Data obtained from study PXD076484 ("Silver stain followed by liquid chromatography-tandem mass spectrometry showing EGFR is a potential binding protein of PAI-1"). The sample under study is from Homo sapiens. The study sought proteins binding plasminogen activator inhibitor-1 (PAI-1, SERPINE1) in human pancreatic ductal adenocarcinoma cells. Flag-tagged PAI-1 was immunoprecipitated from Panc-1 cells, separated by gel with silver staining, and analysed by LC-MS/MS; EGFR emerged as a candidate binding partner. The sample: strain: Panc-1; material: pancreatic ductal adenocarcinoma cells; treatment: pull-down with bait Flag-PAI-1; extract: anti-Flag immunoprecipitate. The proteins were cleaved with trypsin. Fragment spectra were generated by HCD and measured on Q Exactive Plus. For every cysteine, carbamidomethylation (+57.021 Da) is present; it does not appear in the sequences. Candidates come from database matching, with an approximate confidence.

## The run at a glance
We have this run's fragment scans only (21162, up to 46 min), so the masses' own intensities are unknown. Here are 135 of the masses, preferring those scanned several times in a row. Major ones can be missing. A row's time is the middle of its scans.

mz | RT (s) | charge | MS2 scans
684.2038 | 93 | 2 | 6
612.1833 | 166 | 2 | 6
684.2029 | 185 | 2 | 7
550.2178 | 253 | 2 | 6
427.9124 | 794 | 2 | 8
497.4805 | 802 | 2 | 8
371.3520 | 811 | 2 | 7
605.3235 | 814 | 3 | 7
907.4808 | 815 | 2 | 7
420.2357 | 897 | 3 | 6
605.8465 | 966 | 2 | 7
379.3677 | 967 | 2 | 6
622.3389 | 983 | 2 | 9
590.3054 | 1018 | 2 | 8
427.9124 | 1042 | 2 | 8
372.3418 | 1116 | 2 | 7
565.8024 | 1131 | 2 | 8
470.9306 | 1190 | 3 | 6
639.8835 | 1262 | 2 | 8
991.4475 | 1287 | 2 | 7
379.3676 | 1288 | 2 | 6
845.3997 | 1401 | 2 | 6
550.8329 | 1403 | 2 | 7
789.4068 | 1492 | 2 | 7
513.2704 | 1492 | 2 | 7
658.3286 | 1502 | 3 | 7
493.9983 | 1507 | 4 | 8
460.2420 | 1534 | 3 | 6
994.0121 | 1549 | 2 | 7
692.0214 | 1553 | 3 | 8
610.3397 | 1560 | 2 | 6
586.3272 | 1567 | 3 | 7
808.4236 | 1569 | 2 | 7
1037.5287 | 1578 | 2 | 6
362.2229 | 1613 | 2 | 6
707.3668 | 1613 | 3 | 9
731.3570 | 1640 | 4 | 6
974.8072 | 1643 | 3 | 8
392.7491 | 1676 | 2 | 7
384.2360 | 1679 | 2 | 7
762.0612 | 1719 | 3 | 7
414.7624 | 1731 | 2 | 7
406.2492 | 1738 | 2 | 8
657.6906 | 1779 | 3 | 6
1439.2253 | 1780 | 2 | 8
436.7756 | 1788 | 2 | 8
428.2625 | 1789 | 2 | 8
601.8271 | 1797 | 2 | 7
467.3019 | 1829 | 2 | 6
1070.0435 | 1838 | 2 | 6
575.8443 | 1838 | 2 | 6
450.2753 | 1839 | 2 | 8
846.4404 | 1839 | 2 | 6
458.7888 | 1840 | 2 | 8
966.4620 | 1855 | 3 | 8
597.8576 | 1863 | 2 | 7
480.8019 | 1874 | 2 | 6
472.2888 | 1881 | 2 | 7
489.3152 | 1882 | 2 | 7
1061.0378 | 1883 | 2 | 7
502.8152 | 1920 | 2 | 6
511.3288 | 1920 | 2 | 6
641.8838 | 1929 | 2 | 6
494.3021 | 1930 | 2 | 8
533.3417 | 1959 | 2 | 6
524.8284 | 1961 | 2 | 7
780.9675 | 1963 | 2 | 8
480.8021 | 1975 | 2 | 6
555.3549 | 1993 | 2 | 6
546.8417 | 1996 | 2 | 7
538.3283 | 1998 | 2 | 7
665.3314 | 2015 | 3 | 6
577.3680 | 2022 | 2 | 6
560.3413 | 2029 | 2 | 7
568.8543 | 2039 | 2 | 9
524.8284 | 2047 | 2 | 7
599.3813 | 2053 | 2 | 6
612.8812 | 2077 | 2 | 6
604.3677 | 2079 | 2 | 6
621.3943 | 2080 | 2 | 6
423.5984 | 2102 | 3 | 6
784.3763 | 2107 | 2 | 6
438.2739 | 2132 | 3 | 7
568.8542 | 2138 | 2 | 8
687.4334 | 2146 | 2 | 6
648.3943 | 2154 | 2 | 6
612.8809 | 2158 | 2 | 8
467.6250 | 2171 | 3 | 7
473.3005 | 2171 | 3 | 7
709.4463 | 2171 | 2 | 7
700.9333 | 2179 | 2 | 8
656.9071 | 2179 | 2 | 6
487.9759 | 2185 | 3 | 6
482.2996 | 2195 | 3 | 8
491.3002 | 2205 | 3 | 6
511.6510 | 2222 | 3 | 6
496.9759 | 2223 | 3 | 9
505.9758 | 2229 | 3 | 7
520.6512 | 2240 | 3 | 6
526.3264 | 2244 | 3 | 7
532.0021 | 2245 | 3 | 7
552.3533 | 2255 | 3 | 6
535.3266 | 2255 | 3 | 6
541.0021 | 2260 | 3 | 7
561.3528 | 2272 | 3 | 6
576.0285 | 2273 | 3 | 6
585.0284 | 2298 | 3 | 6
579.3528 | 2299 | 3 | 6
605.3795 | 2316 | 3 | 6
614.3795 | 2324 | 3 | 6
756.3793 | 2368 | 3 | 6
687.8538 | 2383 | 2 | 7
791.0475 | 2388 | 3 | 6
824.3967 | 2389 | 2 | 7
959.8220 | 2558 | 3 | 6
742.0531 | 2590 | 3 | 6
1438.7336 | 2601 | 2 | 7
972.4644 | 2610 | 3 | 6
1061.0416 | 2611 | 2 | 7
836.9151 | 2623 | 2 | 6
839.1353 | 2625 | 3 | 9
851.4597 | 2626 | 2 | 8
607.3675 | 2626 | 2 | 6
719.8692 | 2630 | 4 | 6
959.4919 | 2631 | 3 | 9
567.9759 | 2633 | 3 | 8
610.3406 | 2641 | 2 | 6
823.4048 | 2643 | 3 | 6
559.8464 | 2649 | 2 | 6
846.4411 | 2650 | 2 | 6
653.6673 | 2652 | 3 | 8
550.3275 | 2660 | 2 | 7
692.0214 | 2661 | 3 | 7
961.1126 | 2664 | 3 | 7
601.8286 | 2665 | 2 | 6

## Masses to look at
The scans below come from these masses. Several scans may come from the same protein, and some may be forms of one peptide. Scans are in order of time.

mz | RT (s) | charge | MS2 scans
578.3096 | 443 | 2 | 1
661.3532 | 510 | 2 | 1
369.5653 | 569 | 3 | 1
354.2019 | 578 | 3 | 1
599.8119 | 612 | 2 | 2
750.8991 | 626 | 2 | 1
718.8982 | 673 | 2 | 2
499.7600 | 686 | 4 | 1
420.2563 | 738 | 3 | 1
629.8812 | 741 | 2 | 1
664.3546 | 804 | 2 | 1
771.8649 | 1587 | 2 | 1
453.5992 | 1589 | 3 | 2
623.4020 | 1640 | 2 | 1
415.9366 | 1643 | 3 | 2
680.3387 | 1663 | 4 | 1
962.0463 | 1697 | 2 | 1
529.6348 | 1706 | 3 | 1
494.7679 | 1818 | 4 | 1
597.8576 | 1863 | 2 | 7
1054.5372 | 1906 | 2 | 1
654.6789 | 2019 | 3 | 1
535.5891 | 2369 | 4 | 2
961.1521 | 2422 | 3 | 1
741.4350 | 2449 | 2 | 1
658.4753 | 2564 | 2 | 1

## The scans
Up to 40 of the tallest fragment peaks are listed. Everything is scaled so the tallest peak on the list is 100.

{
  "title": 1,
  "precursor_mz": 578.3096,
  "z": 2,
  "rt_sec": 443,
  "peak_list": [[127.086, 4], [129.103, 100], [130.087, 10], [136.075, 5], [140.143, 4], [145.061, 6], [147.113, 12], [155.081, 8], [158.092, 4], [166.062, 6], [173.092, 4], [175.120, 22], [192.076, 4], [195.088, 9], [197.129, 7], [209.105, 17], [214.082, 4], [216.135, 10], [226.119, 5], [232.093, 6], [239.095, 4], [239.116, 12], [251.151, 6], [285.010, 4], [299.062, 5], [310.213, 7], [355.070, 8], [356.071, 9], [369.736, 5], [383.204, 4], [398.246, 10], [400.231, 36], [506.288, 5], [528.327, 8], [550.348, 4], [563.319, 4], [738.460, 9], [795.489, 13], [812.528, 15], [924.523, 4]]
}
Fragment assignments:
175.120 y(1)
400.231 y(4)
528.327 y(5)
738.460 y(7)
369.736 y(7)++
795.489 y(8)
398.246 y(8)++
924.523 y(9)
506.288 y(10)++
145.061 b(2)
232.093 b(3)
158.092 y(1)-NH3
383.204 y(4)-NH3
214.082 b(3)-H2O
226.119 int(PGA)
Best hit: SGSEGPLKPGAR
Match probability: 99%
Not ruled out: n/a
From: Collagen alpha-1(XVIII) chain (COL18A1, P39060)

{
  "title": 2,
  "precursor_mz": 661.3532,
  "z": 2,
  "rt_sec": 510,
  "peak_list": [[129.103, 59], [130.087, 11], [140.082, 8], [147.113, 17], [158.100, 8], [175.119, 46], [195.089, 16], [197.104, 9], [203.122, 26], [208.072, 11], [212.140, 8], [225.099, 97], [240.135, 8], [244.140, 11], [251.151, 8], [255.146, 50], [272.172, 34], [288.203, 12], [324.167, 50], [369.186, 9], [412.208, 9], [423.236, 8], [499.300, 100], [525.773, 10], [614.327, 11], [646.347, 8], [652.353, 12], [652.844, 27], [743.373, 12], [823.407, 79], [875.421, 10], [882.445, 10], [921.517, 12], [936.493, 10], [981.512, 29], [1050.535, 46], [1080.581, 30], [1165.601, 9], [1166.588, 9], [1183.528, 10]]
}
Fragment assignments:
175.119 y(1)
272.172 y(2)
499.300 y(4)
614.327 y(5)
743.373 y(6)
225.099 b(2)
324.167 b(3)
423.236 b(4)
823.407 b(7)
412.208 b(7)++
936.493 b(8)
1050.535 b(9)
525.773 b(9)++
255.146 y(2)-NH3
369.186 y(3)-NH3
882.445 y(7)-NH3
981.512 y(8)-NH3
1080.581 y(9)-NH3
197.104 a(2)
652.353 p-H2O++
652.844 p-NH3++
Best hit: SHVVREDLNPR
Match probability: 99%
Not ruled out: n/a
From: Extended synaptotagmin-1 (ESYT1, Q9BSJ8)

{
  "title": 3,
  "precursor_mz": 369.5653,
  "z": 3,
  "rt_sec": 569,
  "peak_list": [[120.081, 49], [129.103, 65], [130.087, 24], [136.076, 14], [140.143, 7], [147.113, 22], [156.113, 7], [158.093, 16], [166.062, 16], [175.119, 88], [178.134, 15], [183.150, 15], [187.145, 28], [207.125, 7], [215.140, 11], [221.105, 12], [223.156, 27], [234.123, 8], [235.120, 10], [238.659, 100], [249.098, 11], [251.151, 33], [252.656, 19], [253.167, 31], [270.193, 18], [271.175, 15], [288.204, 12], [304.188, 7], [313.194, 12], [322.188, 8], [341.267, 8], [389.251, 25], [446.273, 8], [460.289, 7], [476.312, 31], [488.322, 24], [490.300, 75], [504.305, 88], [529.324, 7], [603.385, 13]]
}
Fragment assignments:
175.119 y(1)
288.204 y(2)
389.251 y(3)
490.300 y(4)
603.385 y(5)
270.193 b(2)
504.305 b(4)
252.656 b(4)++
158.093 y(1)-NH3
271.175 y(2)-NH3
253.167 b(2)-NH3
476.312 a(4)
187.145 int(IT-CO)
207.125 int(PH-CO)
215.140 int(IT)
223.156 int(HI-CO)
235.120 int(PH)
251.151 int(HI)
Best hit: IRPHITTLR
Match probability: 99%
Not ruled out: n/a
From: Pumilio homolog 2 (PUM2, Q8TB72)

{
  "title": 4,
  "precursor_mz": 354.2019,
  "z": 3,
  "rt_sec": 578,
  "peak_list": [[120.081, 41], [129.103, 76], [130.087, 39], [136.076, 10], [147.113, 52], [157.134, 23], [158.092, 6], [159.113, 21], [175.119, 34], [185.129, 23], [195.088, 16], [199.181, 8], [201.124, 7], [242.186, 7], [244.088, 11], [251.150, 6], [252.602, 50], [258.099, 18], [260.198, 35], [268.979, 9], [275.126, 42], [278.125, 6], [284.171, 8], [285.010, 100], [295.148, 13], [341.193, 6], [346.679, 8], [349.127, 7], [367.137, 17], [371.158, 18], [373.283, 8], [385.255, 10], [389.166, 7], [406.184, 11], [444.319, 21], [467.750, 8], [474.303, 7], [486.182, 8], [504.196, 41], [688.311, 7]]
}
Fragment assignments:
147.113 y(1)
260.198 y(2)
373.283 y(3)
444.319 y(4)
275.126 b(2)
389.166 b(3)
195.088 b(3)++
504.196 b(4)
252.602 b(4)++
688.311 b(6)
129.103 y(1)-H2O
130.087 y(1)-NH3
242.186 y(2)-H2O
371.158 b(3)-H2O
486.182 b(4)-H2O
244.088 b(4)-NH3++
157.134 int(IA-CO)
185.129 int(IA)
367.137 int(HND)
Best hit: HHNDIALLK
Match probability: 99%
Not ruled out: n/a
From: Urokinase-type plasminogen activator (PLAU, P00749)

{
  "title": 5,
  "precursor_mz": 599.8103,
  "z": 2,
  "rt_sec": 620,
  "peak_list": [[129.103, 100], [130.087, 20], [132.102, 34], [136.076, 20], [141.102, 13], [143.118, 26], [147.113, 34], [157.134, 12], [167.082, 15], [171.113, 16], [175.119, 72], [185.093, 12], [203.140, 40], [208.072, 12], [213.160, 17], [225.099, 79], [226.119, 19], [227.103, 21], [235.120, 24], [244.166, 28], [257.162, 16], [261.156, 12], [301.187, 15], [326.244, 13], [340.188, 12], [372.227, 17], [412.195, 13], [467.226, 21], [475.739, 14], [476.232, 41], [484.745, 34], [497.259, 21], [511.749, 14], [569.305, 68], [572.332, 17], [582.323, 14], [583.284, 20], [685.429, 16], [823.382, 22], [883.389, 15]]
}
Fragment assignments:
132.102 y(1)
203.140 y(2)
225.099 b(2)
583.284 b(5)
883.389 b(8)
Best hit: SHTKEENGLAL
Match probability: 99%
Not ruled out: n/a
From: Urokinase-type plasminogen activator (PLAU, P00749)

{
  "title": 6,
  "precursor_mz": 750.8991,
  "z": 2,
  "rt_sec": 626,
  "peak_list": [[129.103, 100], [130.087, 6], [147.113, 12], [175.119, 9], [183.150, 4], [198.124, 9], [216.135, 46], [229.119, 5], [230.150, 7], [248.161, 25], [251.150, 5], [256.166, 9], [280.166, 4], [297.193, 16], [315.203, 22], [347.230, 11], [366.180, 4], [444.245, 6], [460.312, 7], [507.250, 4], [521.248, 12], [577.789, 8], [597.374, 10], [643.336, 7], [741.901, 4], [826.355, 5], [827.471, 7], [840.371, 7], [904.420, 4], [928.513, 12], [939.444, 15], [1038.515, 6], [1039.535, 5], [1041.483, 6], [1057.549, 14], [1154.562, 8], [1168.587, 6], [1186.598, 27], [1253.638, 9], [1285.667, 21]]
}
Fragment assignments:
147.113 y(1)
248.161 y(2)
347.230 y(3)
460.312 y(4)
597.374 y(5)
827.471 y(7)
928.513 y(8)
1057.549 y(9)
1186.598 y(10)
1285.667 y(11)
643.336 y(11)++
216.135 b(2)
315.203 b(3)
444.245 b(4)
904.420 b(8)
1041.483 b(9)
521.248 b(9)++
1154.562 b(10)
577.789 b(10)++
1253.638 b(11)
129.103 y(1)-H2O
130.087 y(1)-NH3
230.150 y(2)-H2O
1039.535 y(9)-H2O
1168.587 y(10)-H2O
198.124 b(2)-H2O
297.193 b(3)-H2O
741.901 p-H2O++
229.119 int(VE)
251.150 int(HL)
Best hit: SKVEETTEHLVTK
Match probability: 99%
Not ruled out: n/a
From: Kinesin-like protein KIF11 (KIF11, P52732)

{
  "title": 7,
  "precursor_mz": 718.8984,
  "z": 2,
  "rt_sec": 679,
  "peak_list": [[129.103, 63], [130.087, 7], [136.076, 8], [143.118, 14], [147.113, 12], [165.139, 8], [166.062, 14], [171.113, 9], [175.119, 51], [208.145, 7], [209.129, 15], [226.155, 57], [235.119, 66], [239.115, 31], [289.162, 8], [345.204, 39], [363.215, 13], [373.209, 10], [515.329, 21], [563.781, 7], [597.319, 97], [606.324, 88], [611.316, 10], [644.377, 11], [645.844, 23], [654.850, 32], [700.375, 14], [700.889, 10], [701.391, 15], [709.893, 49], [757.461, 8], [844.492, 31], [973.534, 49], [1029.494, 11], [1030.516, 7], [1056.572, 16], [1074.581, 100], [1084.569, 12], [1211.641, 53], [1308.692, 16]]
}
Fragment assignments:
175.119 y(1)
515.329 y(4)
644.377 y(5)
757.461 y(6)
844.492 y(7)
973.534 y(8)
1074.581 y(9)
1211.641 y(10)
606.324 y(10)++
1308.692 y(11)
654.850 y(11)++
226.155 b(2)
363.215 b(3)
1056.572 y(9)-H2O
597.319 y(10)-H2O++
645.844 y(11)-H2O++
208.145 b(2)-H2O
209.129 b(2)-NH3
345.204 b(3)-H2O
709.893 p-H2O++
235.119 int(PH)
239.115 int(HT)
Best hit: KPHTESLELQVR
Match probability: 99%
Not ruled out: n/a
From: Extended synaptotagmin-1 (ESYT1, Q9BSJ8)

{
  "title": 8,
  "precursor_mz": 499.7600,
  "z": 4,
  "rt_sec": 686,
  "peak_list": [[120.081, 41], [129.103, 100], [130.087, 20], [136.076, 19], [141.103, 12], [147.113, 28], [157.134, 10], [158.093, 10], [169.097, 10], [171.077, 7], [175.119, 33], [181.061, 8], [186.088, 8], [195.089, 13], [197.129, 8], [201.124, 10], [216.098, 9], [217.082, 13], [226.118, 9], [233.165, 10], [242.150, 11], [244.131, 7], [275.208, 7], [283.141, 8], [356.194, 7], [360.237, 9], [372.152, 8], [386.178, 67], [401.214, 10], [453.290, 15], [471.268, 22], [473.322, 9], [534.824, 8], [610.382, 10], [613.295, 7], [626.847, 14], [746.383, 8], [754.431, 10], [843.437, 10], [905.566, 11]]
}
Fragment assignments:
147.113 y(1)
275.208 y(2)
626.847 y(11)++
242.150 b(2)
356.194 b(3)
613.295 b(6)
129.103 y(1)-H2O
130.087 y(1)-NH3
Best hit: LQNAADMPANMDKHALKK
Match probability: 90%
Not ruled out: n/a
From: Cytosolic purine 5'-nucleotidase (NT5C2, P49902)

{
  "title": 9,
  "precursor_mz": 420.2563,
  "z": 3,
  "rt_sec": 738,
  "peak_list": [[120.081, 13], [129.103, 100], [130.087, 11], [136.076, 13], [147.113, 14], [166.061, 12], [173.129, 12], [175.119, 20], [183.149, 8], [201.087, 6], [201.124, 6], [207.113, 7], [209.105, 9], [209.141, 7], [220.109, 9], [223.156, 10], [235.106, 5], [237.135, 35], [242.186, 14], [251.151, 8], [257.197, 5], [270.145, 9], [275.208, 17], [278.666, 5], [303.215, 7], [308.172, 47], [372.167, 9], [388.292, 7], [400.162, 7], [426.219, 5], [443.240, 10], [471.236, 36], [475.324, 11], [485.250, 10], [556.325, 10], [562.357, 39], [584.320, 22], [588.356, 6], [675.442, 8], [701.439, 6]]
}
Fragment assignments:
147.113 y(1)
275.208 y(2)
388.292 y(3)
475.324 y(4)
562.357 y(5)
675.442 y(6)
237.135 b(2)
308.172 b(3)
471.236 b(4)
584.320 b(5)
129.103 y(1)-H2O
130.087 y(1)-NH3
257.197 y(2)-H2O
209.141 a(2)
443.240 a(4)
556.325 a(5)
173.129 int(IS-CO)
201.124 int(IS)
207.113 int(AY-CO)
209.105 int(HA)
235.106 int(AY)
242.186 int(LK)
372.167 int(HAY)
485.250 int(HAYI)
136.076 imm Y
Best hit: VHAYIISSLKK
Match probability: 99%
Not ruled out: n/a
From: EH domain-containing protein 1 (EHD1, Q9H4M9) (or a close relative)

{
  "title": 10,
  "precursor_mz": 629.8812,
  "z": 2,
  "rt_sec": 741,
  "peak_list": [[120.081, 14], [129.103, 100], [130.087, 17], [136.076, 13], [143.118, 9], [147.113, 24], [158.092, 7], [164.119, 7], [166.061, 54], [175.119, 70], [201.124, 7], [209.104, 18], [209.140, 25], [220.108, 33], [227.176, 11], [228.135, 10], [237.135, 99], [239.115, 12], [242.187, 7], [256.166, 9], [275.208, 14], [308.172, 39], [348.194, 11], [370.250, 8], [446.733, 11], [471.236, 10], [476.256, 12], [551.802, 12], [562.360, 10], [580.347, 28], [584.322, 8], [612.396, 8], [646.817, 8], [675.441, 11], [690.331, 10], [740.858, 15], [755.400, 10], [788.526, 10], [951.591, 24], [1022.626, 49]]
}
The same neutral mass as scan 9, at another charge and at about the same time. Shared peaks include that scan's b(2), b(3), b(4), b(5), y(1), y(2), y(5) and y(6).
Fragment assignments:
147.113 y(1)
275.208 y(2)
562.360 y(5)
675.441 y(6)
788.526 y(7)
951.591 y(8)
1022.626 y(9)
580.347 y(10)++
237.135 b(2)
308.172 b(3)
471.236 b(4)
584.322 b(5)
129.103 y(1)-H2O
130.087 y(1)-NH3
209.140 a(2)
201.124 int(IS)
209.104 int(HA)
227.176 int(II)
242.187 int(LK)
348.194 int(AYI)
136.076 imm Y
Best hit: VHAYIISSLKK
Match probability: 99%
Not ruled out: n/a
From: EH domain-containing protein 1 (EHD1, Q9H4M9) (or a close relative)

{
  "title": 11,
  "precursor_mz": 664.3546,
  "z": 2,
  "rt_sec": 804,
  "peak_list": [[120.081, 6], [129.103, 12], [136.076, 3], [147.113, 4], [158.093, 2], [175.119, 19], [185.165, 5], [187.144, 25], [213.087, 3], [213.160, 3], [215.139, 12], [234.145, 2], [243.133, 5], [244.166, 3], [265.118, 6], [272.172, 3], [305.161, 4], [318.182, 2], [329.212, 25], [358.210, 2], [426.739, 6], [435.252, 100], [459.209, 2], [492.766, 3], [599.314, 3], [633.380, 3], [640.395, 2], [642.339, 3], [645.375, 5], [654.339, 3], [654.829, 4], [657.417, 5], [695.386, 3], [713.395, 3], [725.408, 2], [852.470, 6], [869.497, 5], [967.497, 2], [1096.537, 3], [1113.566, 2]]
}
Fragment assignments:
175.119 y(1)
657.417 y(5)
329.212 y(5)++
869.497 y(7)
435.252 y(7)++
492.766 y(8)++
1113.566 y(9)
215.139 b(2)
459.209 b(4)
158.093 y(1)-NH3
640.395 y(5)-NH3
852.470 y(7)-NH3
426.739 y(7)-NH3++
967.497 y(8)-NH3
1096.537 y(9)-NH3
187.144 a(2)
213.087 int(DP)
243.133 int(LE)
695.386 int(PDLNVR)
Best hit: TLEDPDLNVRR
Match probability: 99%
Not ruled out: n/a
From: Cullin-associated NEDD8-dissociated protein 1 (CAND1, Q86VP6)

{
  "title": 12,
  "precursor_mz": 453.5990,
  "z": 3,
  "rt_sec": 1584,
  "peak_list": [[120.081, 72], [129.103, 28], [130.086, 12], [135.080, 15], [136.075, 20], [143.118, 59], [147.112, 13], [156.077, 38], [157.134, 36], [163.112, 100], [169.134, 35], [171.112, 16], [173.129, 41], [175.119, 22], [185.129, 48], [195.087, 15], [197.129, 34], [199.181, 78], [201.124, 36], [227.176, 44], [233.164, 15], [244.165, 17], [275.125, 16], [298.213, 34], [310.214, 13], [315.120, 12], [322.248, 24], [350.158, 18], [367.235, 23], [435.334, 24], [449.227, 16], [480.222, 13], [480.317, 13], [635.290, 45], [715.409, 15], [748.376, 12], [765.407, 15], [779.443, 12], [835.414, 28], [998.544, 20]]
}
Fragment assignments:
156.077 y(1)
350.158 y(3)
449.227 y(4)
635.290 y(6)
748.376 y(7)
835.414 y(8)
227.176 b(2)
298.213 b(3)
275.125 y(2)-H2O
199.181 a(2)
Best hit: LLALLSLGEVGHH
Match probability: 99%
Not ruled out: n/a
From: Cullin-associated NEDD8-dissociated protein 1 (CAND1, Q86VP6)

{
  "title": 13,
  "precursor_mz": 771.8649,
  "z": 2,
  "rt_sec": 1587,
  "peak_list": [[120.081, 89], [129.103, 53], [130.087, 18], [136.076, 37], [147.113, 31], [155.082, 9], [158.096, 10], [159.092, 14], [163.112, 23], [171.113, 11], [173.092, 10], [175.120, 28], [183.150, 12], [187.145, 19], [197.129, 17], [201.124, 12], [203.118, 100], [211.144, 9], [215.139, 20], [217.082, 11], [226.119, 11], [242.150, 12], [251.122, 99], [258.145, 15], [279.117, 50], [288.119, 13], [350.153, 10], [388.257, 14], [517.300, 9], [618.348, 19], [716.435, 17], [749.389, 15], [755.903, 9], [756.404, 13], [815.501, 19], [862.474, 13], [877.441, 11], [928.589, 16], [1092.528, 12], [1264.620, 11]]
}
Fragment assignments:
147.113 y(1)
388.257 y(3)
517.300 y(4)
618.348 y(5)
749.389 y(6)
862.474 y(7)
1092.528 y(9)
1264.620 y(11)
279.117 b(2)
350.153 b(3)
129.103 y(1)-H2O
130.087 y(1)-NH3
258.145 y(2)-NH3
251.122 a(2)
155.082 int(AT-H2O)
173.092 int(AT)
217.082 int(TN(+0.98))
242.150 int(LQ)
288.119 int(ATN(+0.98))
120.081 imm F
Best hit: FMATN(+0.98)DLMTELQK
Match probability: 95%
Not ruled out: n/a
From: Cullin-associated NEDD8-dissociated protein 1 (CAND1, Q86VP6)

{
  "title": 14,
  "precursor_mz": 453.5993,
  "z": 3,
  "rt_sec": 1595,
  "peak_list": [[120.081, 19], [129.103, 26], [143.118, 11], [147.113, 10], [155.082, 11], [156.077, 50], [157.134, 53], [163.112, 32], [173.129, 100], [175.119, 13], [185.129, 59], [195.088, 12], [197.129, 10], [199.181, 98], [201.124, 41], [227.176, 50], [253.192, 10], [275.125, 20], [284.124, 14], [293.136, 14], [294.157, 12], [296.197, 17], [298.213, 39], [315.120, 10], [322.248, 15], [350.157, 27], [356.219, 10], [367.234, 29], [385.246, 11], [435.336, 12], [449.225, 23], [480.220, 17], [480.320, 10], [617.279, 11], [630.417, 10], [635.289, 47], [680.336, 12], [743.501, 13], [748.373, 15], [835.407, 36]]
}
Same precursor as scan 12 and at about the same time. Shared peaks include scan 12's b(2), b(3), y(1), y(3), y(4), y(6), y(7) and y(8).
Fragment assignments:
156.077 y(1)
293.136 y(2)
350.157 y(3)
449.225 y(4)
635.289 y(6)
748.373 y(7)
835.407 y(8)
227.176 b(2)
298.213 b(3)
275.125 y(2)-H2O
617.279 y(6)-H2O
199.181 a(2)
294.157 int(VGH)
385.246 int(ALLS)
Best hit: LLALLSLGEVGHH
Match probability: 99%
Not ruled out: n/a
From: Cullin-associated NEDD8-dissociated protein 1 (CAND1, Q86VP6)

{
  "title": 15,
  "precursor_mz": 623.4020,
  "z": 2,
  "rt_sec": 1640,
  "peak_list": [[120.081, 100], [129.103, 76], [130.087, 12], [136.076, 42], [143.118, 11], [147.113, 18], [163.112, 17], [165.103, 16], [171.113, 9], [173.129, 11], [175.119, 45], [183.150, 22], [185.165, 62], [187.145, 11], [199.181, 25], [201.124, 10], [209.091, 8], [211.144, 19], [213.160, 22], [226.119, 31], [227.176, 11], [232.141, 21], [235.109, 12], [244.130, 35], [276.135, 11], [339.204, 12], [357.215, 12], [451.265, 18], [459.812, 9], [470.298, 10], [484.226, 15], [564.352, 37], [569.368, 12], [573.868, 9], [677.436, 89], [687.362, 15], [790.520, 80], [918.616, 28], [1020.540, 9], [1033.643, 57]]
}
Fragment assignments:
175.119 y(1)
451.265 y(3)
564.352 y(4)
677.436 y(5)
790.520 y(6)
918.616 y(7)
459.812 y(7)++
1033.643 y(8)
573.868 y(9)++
213.160 b(2)
569.368 b(5)
185.165 a(2)
199.181 int(LL-CO)
227.176 int(LL)
244.130 int(DK)
357.215 int(LDK)
470.298 int(LDKL)
136.076 imm Y
Best hit: VLDKLLLYLR
Match probability: 99%
Not ruled out: n/a
From: Serrate RNA effector molecule homolog (SRRT, Q9BXP5)

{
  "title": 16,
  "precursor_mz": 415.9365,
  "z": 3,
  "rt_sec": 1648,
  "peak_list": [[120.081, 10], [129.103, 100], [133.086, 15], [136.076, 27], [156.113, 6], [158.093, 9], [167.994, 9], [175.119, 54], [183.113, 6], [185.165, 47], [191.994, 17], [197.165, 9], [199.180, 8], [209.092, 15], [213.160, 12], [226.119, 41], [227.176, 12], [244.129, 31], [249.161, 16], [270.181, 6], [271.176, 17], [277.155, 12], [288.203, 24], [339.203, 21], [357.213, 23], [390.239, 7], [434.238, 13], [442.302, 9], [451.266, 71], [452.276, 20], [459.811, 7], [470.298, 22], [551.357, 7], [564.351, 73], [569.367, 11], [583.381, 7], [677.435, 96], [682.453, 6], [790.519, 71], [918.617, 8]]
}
Same neutral mass as scan 15, at another charge and at about the same time. Recurring here: that scan's b(5), y(1), y(3), y(4), y(5), y(6), y(7) and y(7)++.
Fragment assignments:
175.119 y(1)
288.203 y(2)
451.266 y(3)
564.351 y(4)
677.435 y(5)
790.519 y(6)
918.617 y(7)
459.811 y(7)++
213.160 b(2)
569.367 b(5)
682.453 b(6)
158.093 y(1)-NH3
271.176 y(2)-NH3
434.238 y(3)-NH3
551.357 b(5)-H2O
185.165 a(2)
199.180 int(LL-CO)
227.176 int(LL)
244.129 int(DK)
249.161 int(LY-CO)
277.155 int(LY)
357.213 int(LDK)
390.239 int(LLY)
470.298 int(LDKL)
136.076 imm Y
Best hit: VLDKLLLYLR
Match probability: 99%
Not ruled out: n/a
From: Serrate RNA effector molecule homolog (SRRT, Q9BXP5)

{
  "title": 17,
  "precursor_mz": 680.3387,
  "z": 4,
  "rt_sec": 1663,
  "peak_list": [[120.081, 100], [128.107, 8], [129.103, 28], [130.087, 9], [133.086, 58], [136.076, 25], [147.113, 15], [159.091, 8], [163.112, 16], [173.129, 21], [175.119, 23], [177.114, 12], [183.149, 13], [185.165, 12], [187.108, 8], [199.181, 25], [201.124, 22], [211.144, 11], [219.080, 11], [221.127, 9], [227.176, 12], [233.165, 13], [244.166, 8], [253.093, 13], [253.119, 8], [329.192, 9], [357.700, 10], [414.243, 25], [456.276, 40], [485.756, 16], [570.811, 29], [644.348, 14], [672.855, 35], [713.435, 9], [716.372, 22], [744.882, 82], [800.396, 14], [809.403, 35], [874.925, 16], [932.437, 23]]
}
Fragment assignments:
175.119 y(1)
329.192 y(3)
456.276 y(8)++
570.811 y(11)++
644.348 y(12)++
672.855 y(13)++
716.372 y(14)++
744.882 y(15)++
809.403 y(16)++
874.925 y(17)++
932.437 y(18)++
253.093 b(2)
485.756 b(8)++
800.396 y(16)-H2O++
120.081 imm F
Best hit: HDKLTFIDMEGSGFGGDLEALRGPR
Match probability: 99%
Not ruled out: n/a
From: Collagen alpha-1(XVIII) chain (COL18A1, P39060)

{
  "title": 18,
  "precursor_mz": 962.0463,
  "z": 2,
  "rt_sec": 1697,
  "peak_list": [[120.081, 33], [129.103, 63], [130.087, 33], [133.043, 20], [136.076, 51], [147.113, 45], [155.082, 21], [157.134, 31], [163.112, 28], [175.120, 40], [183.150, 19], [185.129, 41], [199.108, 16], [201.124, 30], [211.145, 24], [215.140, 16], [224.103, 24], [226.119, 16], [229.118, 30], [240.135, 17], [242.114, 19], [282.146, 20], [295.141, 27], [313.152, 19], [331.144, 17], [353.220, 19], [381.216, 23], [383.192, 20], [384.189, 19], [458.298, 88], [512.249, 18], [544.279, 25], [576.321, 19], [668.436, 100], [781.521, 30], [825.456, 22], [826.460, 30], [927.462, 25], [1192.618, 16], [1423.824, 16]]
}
Fragment assignments:
147.113 y(1)
458.298 y(4)
668.436 y(6)
781.521 y(7)
1423.824 y(13)
185.129 b(2)
129.103 y(1)-H2O
130.087 y(1)-NH3
383.192 b(4)-H2O
157.134 a(2)
Best hit: ALESVTNENAIIPLPTIK
Match probability: 90%
Not ruled out: n/a
From: Eukaryotic translation initiation factor 2-alpha kinase 3 (EIF2AK3, Q9NZJ5)

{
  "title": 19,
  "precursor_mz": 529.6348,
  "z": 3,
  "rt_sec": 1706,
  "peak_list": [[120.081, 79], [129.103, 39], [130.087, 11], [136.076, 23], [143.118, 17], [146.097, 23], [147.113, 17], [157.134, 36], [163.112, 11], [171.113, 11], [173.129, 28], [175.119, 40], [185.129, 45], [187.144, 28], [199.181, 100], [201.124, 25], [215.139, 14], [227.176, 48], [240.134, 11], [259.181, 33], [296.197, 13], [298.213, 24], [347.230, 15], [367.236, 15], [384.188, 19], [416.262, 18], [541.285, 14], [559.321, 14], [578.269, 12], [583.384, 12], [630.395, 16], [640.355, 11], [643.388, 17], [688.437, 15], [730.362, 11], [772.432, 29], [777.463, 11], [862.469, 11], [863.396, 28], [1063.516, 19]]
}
Relative to scan 14, this peptide measures about 228.11 Da heavier. Recurring here: scan 14's b(2) and b(3). Shifted by that mass: that scan's y(1) to 384.188 (y(3) here), y(3) to 578.269 (y(5) here), y(6) to 863.396 (y(8) here), y(8) to 1063.516 (y(10) here).
Fragment assignments:
384.188 y(3)
578.269 y(5)
863.396 y(8)
1063.516 y(10)
227.176 b(2)
298.213 b(3)
199.181 a(2)
Best hit: LLALLSLGEVGHHID
Match probability: 85%
Not ruled out: n/a
From: Cullin-associated NEDD8-dissociated protein 1 (CAND1, Q86VP6)

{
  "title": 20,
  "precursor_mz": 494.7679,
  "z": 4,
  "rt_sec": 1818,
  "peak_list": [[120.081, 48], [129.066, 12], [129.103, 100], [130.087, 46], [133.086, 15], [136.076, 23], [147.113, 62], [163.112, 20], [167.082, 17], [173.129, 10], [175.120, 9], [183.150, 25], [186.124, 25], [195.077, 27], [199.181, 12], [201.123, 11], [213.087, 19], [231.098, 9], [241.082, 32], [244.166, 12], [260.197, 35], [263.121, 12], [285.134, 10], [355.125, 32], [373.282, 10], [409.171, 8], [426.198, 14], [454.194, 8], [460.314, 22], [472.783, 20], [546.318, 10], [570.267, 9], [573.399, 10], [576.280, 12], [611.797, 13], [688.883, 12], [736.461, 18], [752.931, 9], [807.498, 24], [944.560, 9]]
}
Fragment assignments:
147.113 y(1)
260.197 y(2)
373.282 y(3)
460.314 y(4)
573.399 y(5)
736.461 y(6)
807.498 y(7)
944.560 y(8)
472.783 y(8)++
546.318 y(9)++
688.883 y(12)++
752.931 y(13)++
129.103 y(1)-H2O
130.087 y(1)-NH3
241.082 b(2)-H2O
355.125 b(3)-H2O
454.194 b(4)-H2O
576.280 b(10)-H2O++
611.797 b(11)-H2O++
231.098 a(2)
173.129 int(LS-CO)
201.123 int(LS)
285.134 int(FH)
120.081 imm F
136.076 imm Y
Best hit: EENVKADVFHAYLSLLK
Match probability: 99%
Not ruled out: n/a
From: Cullin-associated NEDD8-dissociated protein 1 (CAND1, Q86VP6)

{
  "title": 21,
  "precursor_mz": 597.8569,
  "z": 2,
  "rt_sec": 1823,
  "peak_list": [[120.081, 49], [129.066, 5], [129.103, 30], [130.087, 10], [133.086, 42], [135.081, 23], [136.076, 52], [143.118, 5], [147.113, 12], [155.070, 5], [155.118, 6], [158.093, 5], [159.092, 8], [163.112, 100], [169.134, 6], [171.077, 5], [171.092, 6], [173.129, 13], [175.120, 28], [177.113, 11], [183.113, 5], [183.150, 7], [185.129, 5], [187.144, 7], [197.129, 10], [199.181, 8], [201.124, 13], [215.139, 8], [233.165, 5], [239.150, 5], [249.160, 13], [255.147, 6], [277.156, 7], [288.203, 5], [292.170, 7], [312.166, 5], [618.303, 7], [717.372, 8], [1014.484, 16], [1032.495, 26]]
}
Fragment assignments: no assignments
Best hit: unassigned

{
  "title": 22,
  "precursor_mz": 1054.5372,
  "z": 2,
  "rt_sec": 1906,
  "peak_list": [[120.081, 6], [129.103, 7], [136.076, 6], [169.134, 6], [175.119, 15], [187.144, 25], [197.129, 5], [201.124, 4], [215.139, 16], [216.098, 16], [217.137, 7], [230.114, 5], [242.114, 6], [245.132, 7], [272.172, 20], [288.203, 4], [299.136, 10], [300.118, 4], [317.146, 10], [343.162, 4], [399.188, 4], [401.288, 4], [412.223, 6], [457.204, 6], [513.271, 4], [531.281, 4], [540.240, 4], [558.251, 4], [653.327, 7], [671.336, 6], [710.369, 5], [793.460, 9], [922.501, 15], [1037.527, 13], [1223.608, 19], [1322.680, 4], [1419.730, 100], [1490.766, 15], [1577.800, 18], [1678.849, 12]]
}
Fragment assignments:
175.119 y(1)
288.203 y(2)
401.288 y(3)
793.460 y(7)
922.501 y(8)
1037.527 y(9)
1223.608 y(10)
1322.680 y(11)
1419.730 y(12)
710.369 y(12)++
1490.766 y(13)
1577.800 y(14)
1678.849 y(15)
215.139 b(2)
531.281 b(5)
653.327 y(11)-NH3++
197.129 b(2)-H2O
412.223 b(4)-H2O
513.271 b(5)-H2O
671.336 b(7)-H2O
187.144 a(2)
201.124 int(IS)
216.098 int(SQ)
230.114 int(QT)
299.136 int(SQT-H2O)
317.146 int(SQT)
120.081 imm F
Best hit: TISQTSAPVWDESASFLIR
Match probability: 99%
Not ruled out: n/a
From: Extended synaptotagmin-1 (ESYT1, Q9BSJ8)

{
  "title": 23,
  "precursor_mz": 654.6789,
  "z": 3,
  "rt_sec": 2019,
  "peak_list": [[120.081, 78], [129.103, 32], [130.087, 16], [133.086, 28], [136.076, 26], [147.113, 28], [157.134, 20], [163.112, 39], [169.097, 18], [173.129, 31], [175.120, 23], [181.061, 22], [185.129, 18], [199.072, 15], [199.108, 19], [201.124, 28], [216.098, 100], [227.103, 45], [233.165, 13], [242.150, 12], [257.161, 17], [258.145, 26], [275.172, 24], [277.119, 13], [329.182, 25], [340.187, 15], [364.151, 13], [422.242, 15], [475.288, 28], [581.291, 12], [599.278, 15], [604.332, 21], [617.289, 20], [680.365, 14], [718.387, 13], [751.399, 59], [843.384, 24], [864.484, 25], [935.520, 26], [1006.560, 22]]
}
Fragment assignments:
147.113 y(1)
275.172 y(2)
475.288 y(4)
604.332 y(5)
751.399 y(6)
864.484 y(7)
935.520 y(8)
1006.560 y(9)
216.098 b(2)
329.182 b(3)
617.289 b(6)
843.384 b(8)
129.103 y(1)-H2O
130.087 y(1)-NH3
257.161 y(2)-H2O
258.145 y(2)-NH3
199.072 b(2)-NH3
599.278 b(6)-H2O
157.134 int(LA-CO)
173.129 int(IS-CO)
185.129 int(LA)
199.108 int(PE-CO)
201.124 int(IS)
227.103 int(PE)
242.150 int(QI)
277.119 int(FE)
340.187 int(PEL)
364.151 int(FES)
120.081 imm F
Best hit: SQISSNPELAAIFESIQK
Match probability: 99%
Not ruled out: n/a
From: Cullin-associated NEDD8-dissociated protein 1 (CAND1, Q86VP6)

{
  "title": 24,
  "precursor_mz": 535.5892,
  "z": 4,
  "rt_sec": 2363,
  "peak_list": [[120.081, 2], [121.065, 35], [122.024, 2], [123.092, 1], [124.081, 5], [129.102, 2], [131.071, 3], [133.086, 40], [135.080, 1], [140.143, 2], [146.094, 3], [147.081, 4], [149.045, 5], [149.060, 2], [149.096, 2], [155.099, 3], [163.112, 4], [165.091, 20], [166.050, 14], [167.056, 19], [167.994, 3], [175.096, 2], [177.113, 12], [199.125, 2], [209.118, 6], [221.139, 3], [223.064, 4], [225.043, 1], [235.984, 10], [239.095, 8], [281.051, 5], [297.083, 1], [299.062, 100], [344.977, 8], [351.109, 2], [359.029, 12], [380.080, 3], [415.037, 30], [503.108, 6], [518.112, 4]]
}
Fragment assignments: no assignments
Best hit: unidentified

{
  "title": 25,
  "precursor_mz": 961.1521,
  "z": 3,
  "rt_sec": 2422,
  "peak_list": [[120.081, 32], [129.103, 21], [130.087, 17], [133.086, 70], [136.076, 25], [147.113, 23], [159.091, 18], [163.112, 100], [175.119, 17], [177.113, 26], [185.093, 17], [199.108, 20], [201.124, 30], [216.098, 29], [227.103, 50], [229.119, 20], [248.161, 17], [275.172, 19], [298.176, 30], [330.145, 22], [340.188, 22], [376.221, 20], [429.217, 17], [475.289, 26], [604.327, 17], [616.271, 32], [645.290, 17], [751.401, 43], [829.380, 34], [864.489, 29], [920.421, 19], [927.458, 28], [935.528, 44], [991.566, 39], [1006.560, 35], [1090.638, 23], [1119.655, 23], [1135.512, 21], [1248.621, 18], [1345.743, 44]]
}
Relative to scan 23, this peptide measures about 919.42 Da heavier. Shared peaks include scan 23's y(1), y(2), y(4), y(5), y(6), y(7), y(8) and y(9). Shifted by that mass: that scan's b(2) to 1135.512 (b(10) here).
Fragment assignments:
147.113 y(1)
275.172 y(2)
475.289 y(4)
604.327 y(5)
751.401 y(6)
864.489 y(7)
935.528 y(8)
1006.560 y(9)
1345.743 y(12)
185.093 b(2)
298.176 b(3)
429.217 b(4)
645.290 b(6)
920.421 b(8)
1135.512 b(10)
129.103 y(1)-H2O
130.087 y(1)-NH3
199.108 int(PE-CO)
201.124 int(IS)
216.098 int(QS)
227.103 int(PE)
340.188 int(PEL)
120.081 imm F
Best hit: SPLMSEFQSQISSNPELAAIFESIQK
Match probability: 99%
Not ruled out: n/a
From: Cullin-associated NEDD8-dissociated protein 1 (CAND1, Q86VP6)

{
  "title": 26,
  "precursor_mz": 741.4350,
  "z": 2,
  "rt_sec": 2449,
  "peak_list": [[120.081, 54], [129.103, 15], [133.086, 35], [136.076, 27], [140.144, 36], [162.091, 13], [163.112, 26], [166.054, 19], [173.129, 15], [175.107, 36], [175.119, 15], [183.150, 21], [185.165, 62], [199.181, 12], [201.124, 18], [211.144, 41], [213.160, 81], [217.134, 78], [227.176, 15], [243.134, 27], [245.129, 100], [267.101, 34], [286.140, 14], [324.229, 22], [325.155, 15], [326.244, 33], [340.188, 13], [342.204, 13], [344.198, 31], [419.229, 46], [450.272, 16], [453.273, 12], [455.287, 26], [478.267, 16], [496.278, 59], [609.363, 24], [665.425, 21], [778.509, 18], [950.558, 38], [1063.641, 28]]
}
Fragment assignments:
175.107 y(2)
419.229 y(4)
213.160 b(2)
326.244 b(3)
455.287 b(4)
665.425 b(6)
778.509 b(7)
950.558 b(9)
1063.641 b(10)
185.165 a(2)
286.140 int(IGD)
324.229 int(PLI)
340.188 int(LEP)
344.198 int(PFV)
453.273 int(ILEP)
496.278 int(PLIGD)
609.363 int(PLIGDL)
120.081 imm F
Best hit: VILEPLIGDLPFVG
Match probability: 99%
Not ruled out: n/a
From: Extended synaptotagmin-1 (ESYT1, Q9BSJ8)

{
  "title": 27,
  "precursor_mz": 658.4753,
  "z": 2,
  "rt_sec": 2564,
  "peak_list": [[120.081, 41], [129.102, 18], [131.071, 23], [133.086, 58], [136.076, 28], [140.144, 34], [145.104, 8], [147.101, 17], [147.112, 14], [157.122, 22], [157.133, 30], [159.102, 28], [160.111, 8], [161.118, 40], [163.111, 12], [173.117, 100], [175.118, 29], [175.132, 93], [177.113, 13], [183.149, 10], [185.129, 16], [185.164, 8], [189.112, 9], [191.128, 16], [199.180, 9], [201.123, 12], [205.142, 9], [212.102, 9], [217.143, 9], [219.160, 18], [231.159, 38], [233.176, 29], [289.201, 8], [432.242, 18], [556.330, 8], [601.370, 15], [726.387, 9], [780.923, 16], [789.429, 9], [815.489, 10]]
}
Fragment assignments: no assignments
Best hit: no reliable match

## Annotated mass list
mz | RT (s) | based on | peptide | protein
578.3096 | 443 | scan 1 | SGSEGPLKPGAR | COL18A1
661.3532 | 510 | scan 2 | SHVVREDLNPR | ESYT1
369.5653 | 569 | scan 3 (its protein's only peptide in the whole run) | IRPHITTLR | PUM2 (rests on one peptide)
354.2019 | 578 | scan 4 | HHNDIALLK | PLAU
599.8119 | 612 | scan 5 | SHTKEENGLAL | PLAU
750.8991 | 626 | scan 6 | SKVEETTEHLVTK | KIF11
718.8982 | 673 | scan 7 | KPHTESLELQVR | ESYT1
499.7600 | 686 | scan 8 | LQNAADMPANMDKHALKK | NT5C2
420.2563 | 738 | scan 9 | VHAYIISSLKK | EHD1 (or a close relative)
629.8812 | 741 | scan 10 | VHAYIISSLKK | EHD1 (or a close relative)
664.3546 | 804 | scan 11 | TLEDPDLNVRR | CAND1
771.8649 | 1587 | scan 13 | FMATN(+0.98)DLMTELQK | CAND1
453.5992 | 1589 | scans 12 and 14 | LLALLSLGEVGHH | CAND1
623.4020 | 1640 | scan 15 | VLDKLLLYLR | SRRT
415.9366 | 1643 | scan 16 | VLDKLLLYLR | SRRT
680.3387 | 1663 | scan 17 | HDKLTFIDMEGSGFGGDLEALRGPR | COL18A1
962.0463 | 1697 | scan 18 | ALESVTNENAIIPLPTIK | EIF2AK3
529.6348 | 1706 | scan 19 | LLALLSLGEVGHHID | CAND1
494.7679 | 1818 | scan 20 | EENVKADVFHAYLSLLK | CAND1
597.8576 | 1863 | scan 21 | unlabelled | -
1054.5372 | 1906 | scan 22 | TISQTSAPVWDESASFLIR | ESYT1
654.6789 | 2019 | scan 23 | SQISSNPELAAIFESIQK | CAND1
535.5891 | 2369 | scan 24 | unlabelled | -
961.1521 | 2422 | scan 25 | SPLMSEFQSQISSNPELAAIFESIQK | CAND1
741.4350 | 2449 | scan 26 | VILEPLIGDLPFVG | ESYT1
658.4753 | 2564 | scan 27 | unlabelled | -

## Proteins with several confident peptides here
- Scans 1 and 17: 2 peptides of Collagen alpha-1(XVIII) chain (COL18A1, P39060). These scans cover residues 878-902 and 1659-1670 of its 1754 residues.
- Scans 2, 7, 22 and 26: 4 peptides of Extended synaptotagmin-1 (ESYT1, Q9BSJ8). These scans cover residues 245-258, 689-699 and 836-866 of its 1104 residues.
- Scans 4 and 5: 2 peptides of Urokinase-type plasminogen activator (PLAU, P00749). These scans cover residues 272-280 and 421-431 of its 431 residues.
- Scans 11, 12, 13, 14, 19, 20, 23 and 25: 7 peptides of Cullin-associated NEDD8-dissociated protein 1 (CAND1, Q86VP6). These scans cover residues 24-36, 387-403, 836-850, 1014-1024 and 1192-1217 of its 1230 residues.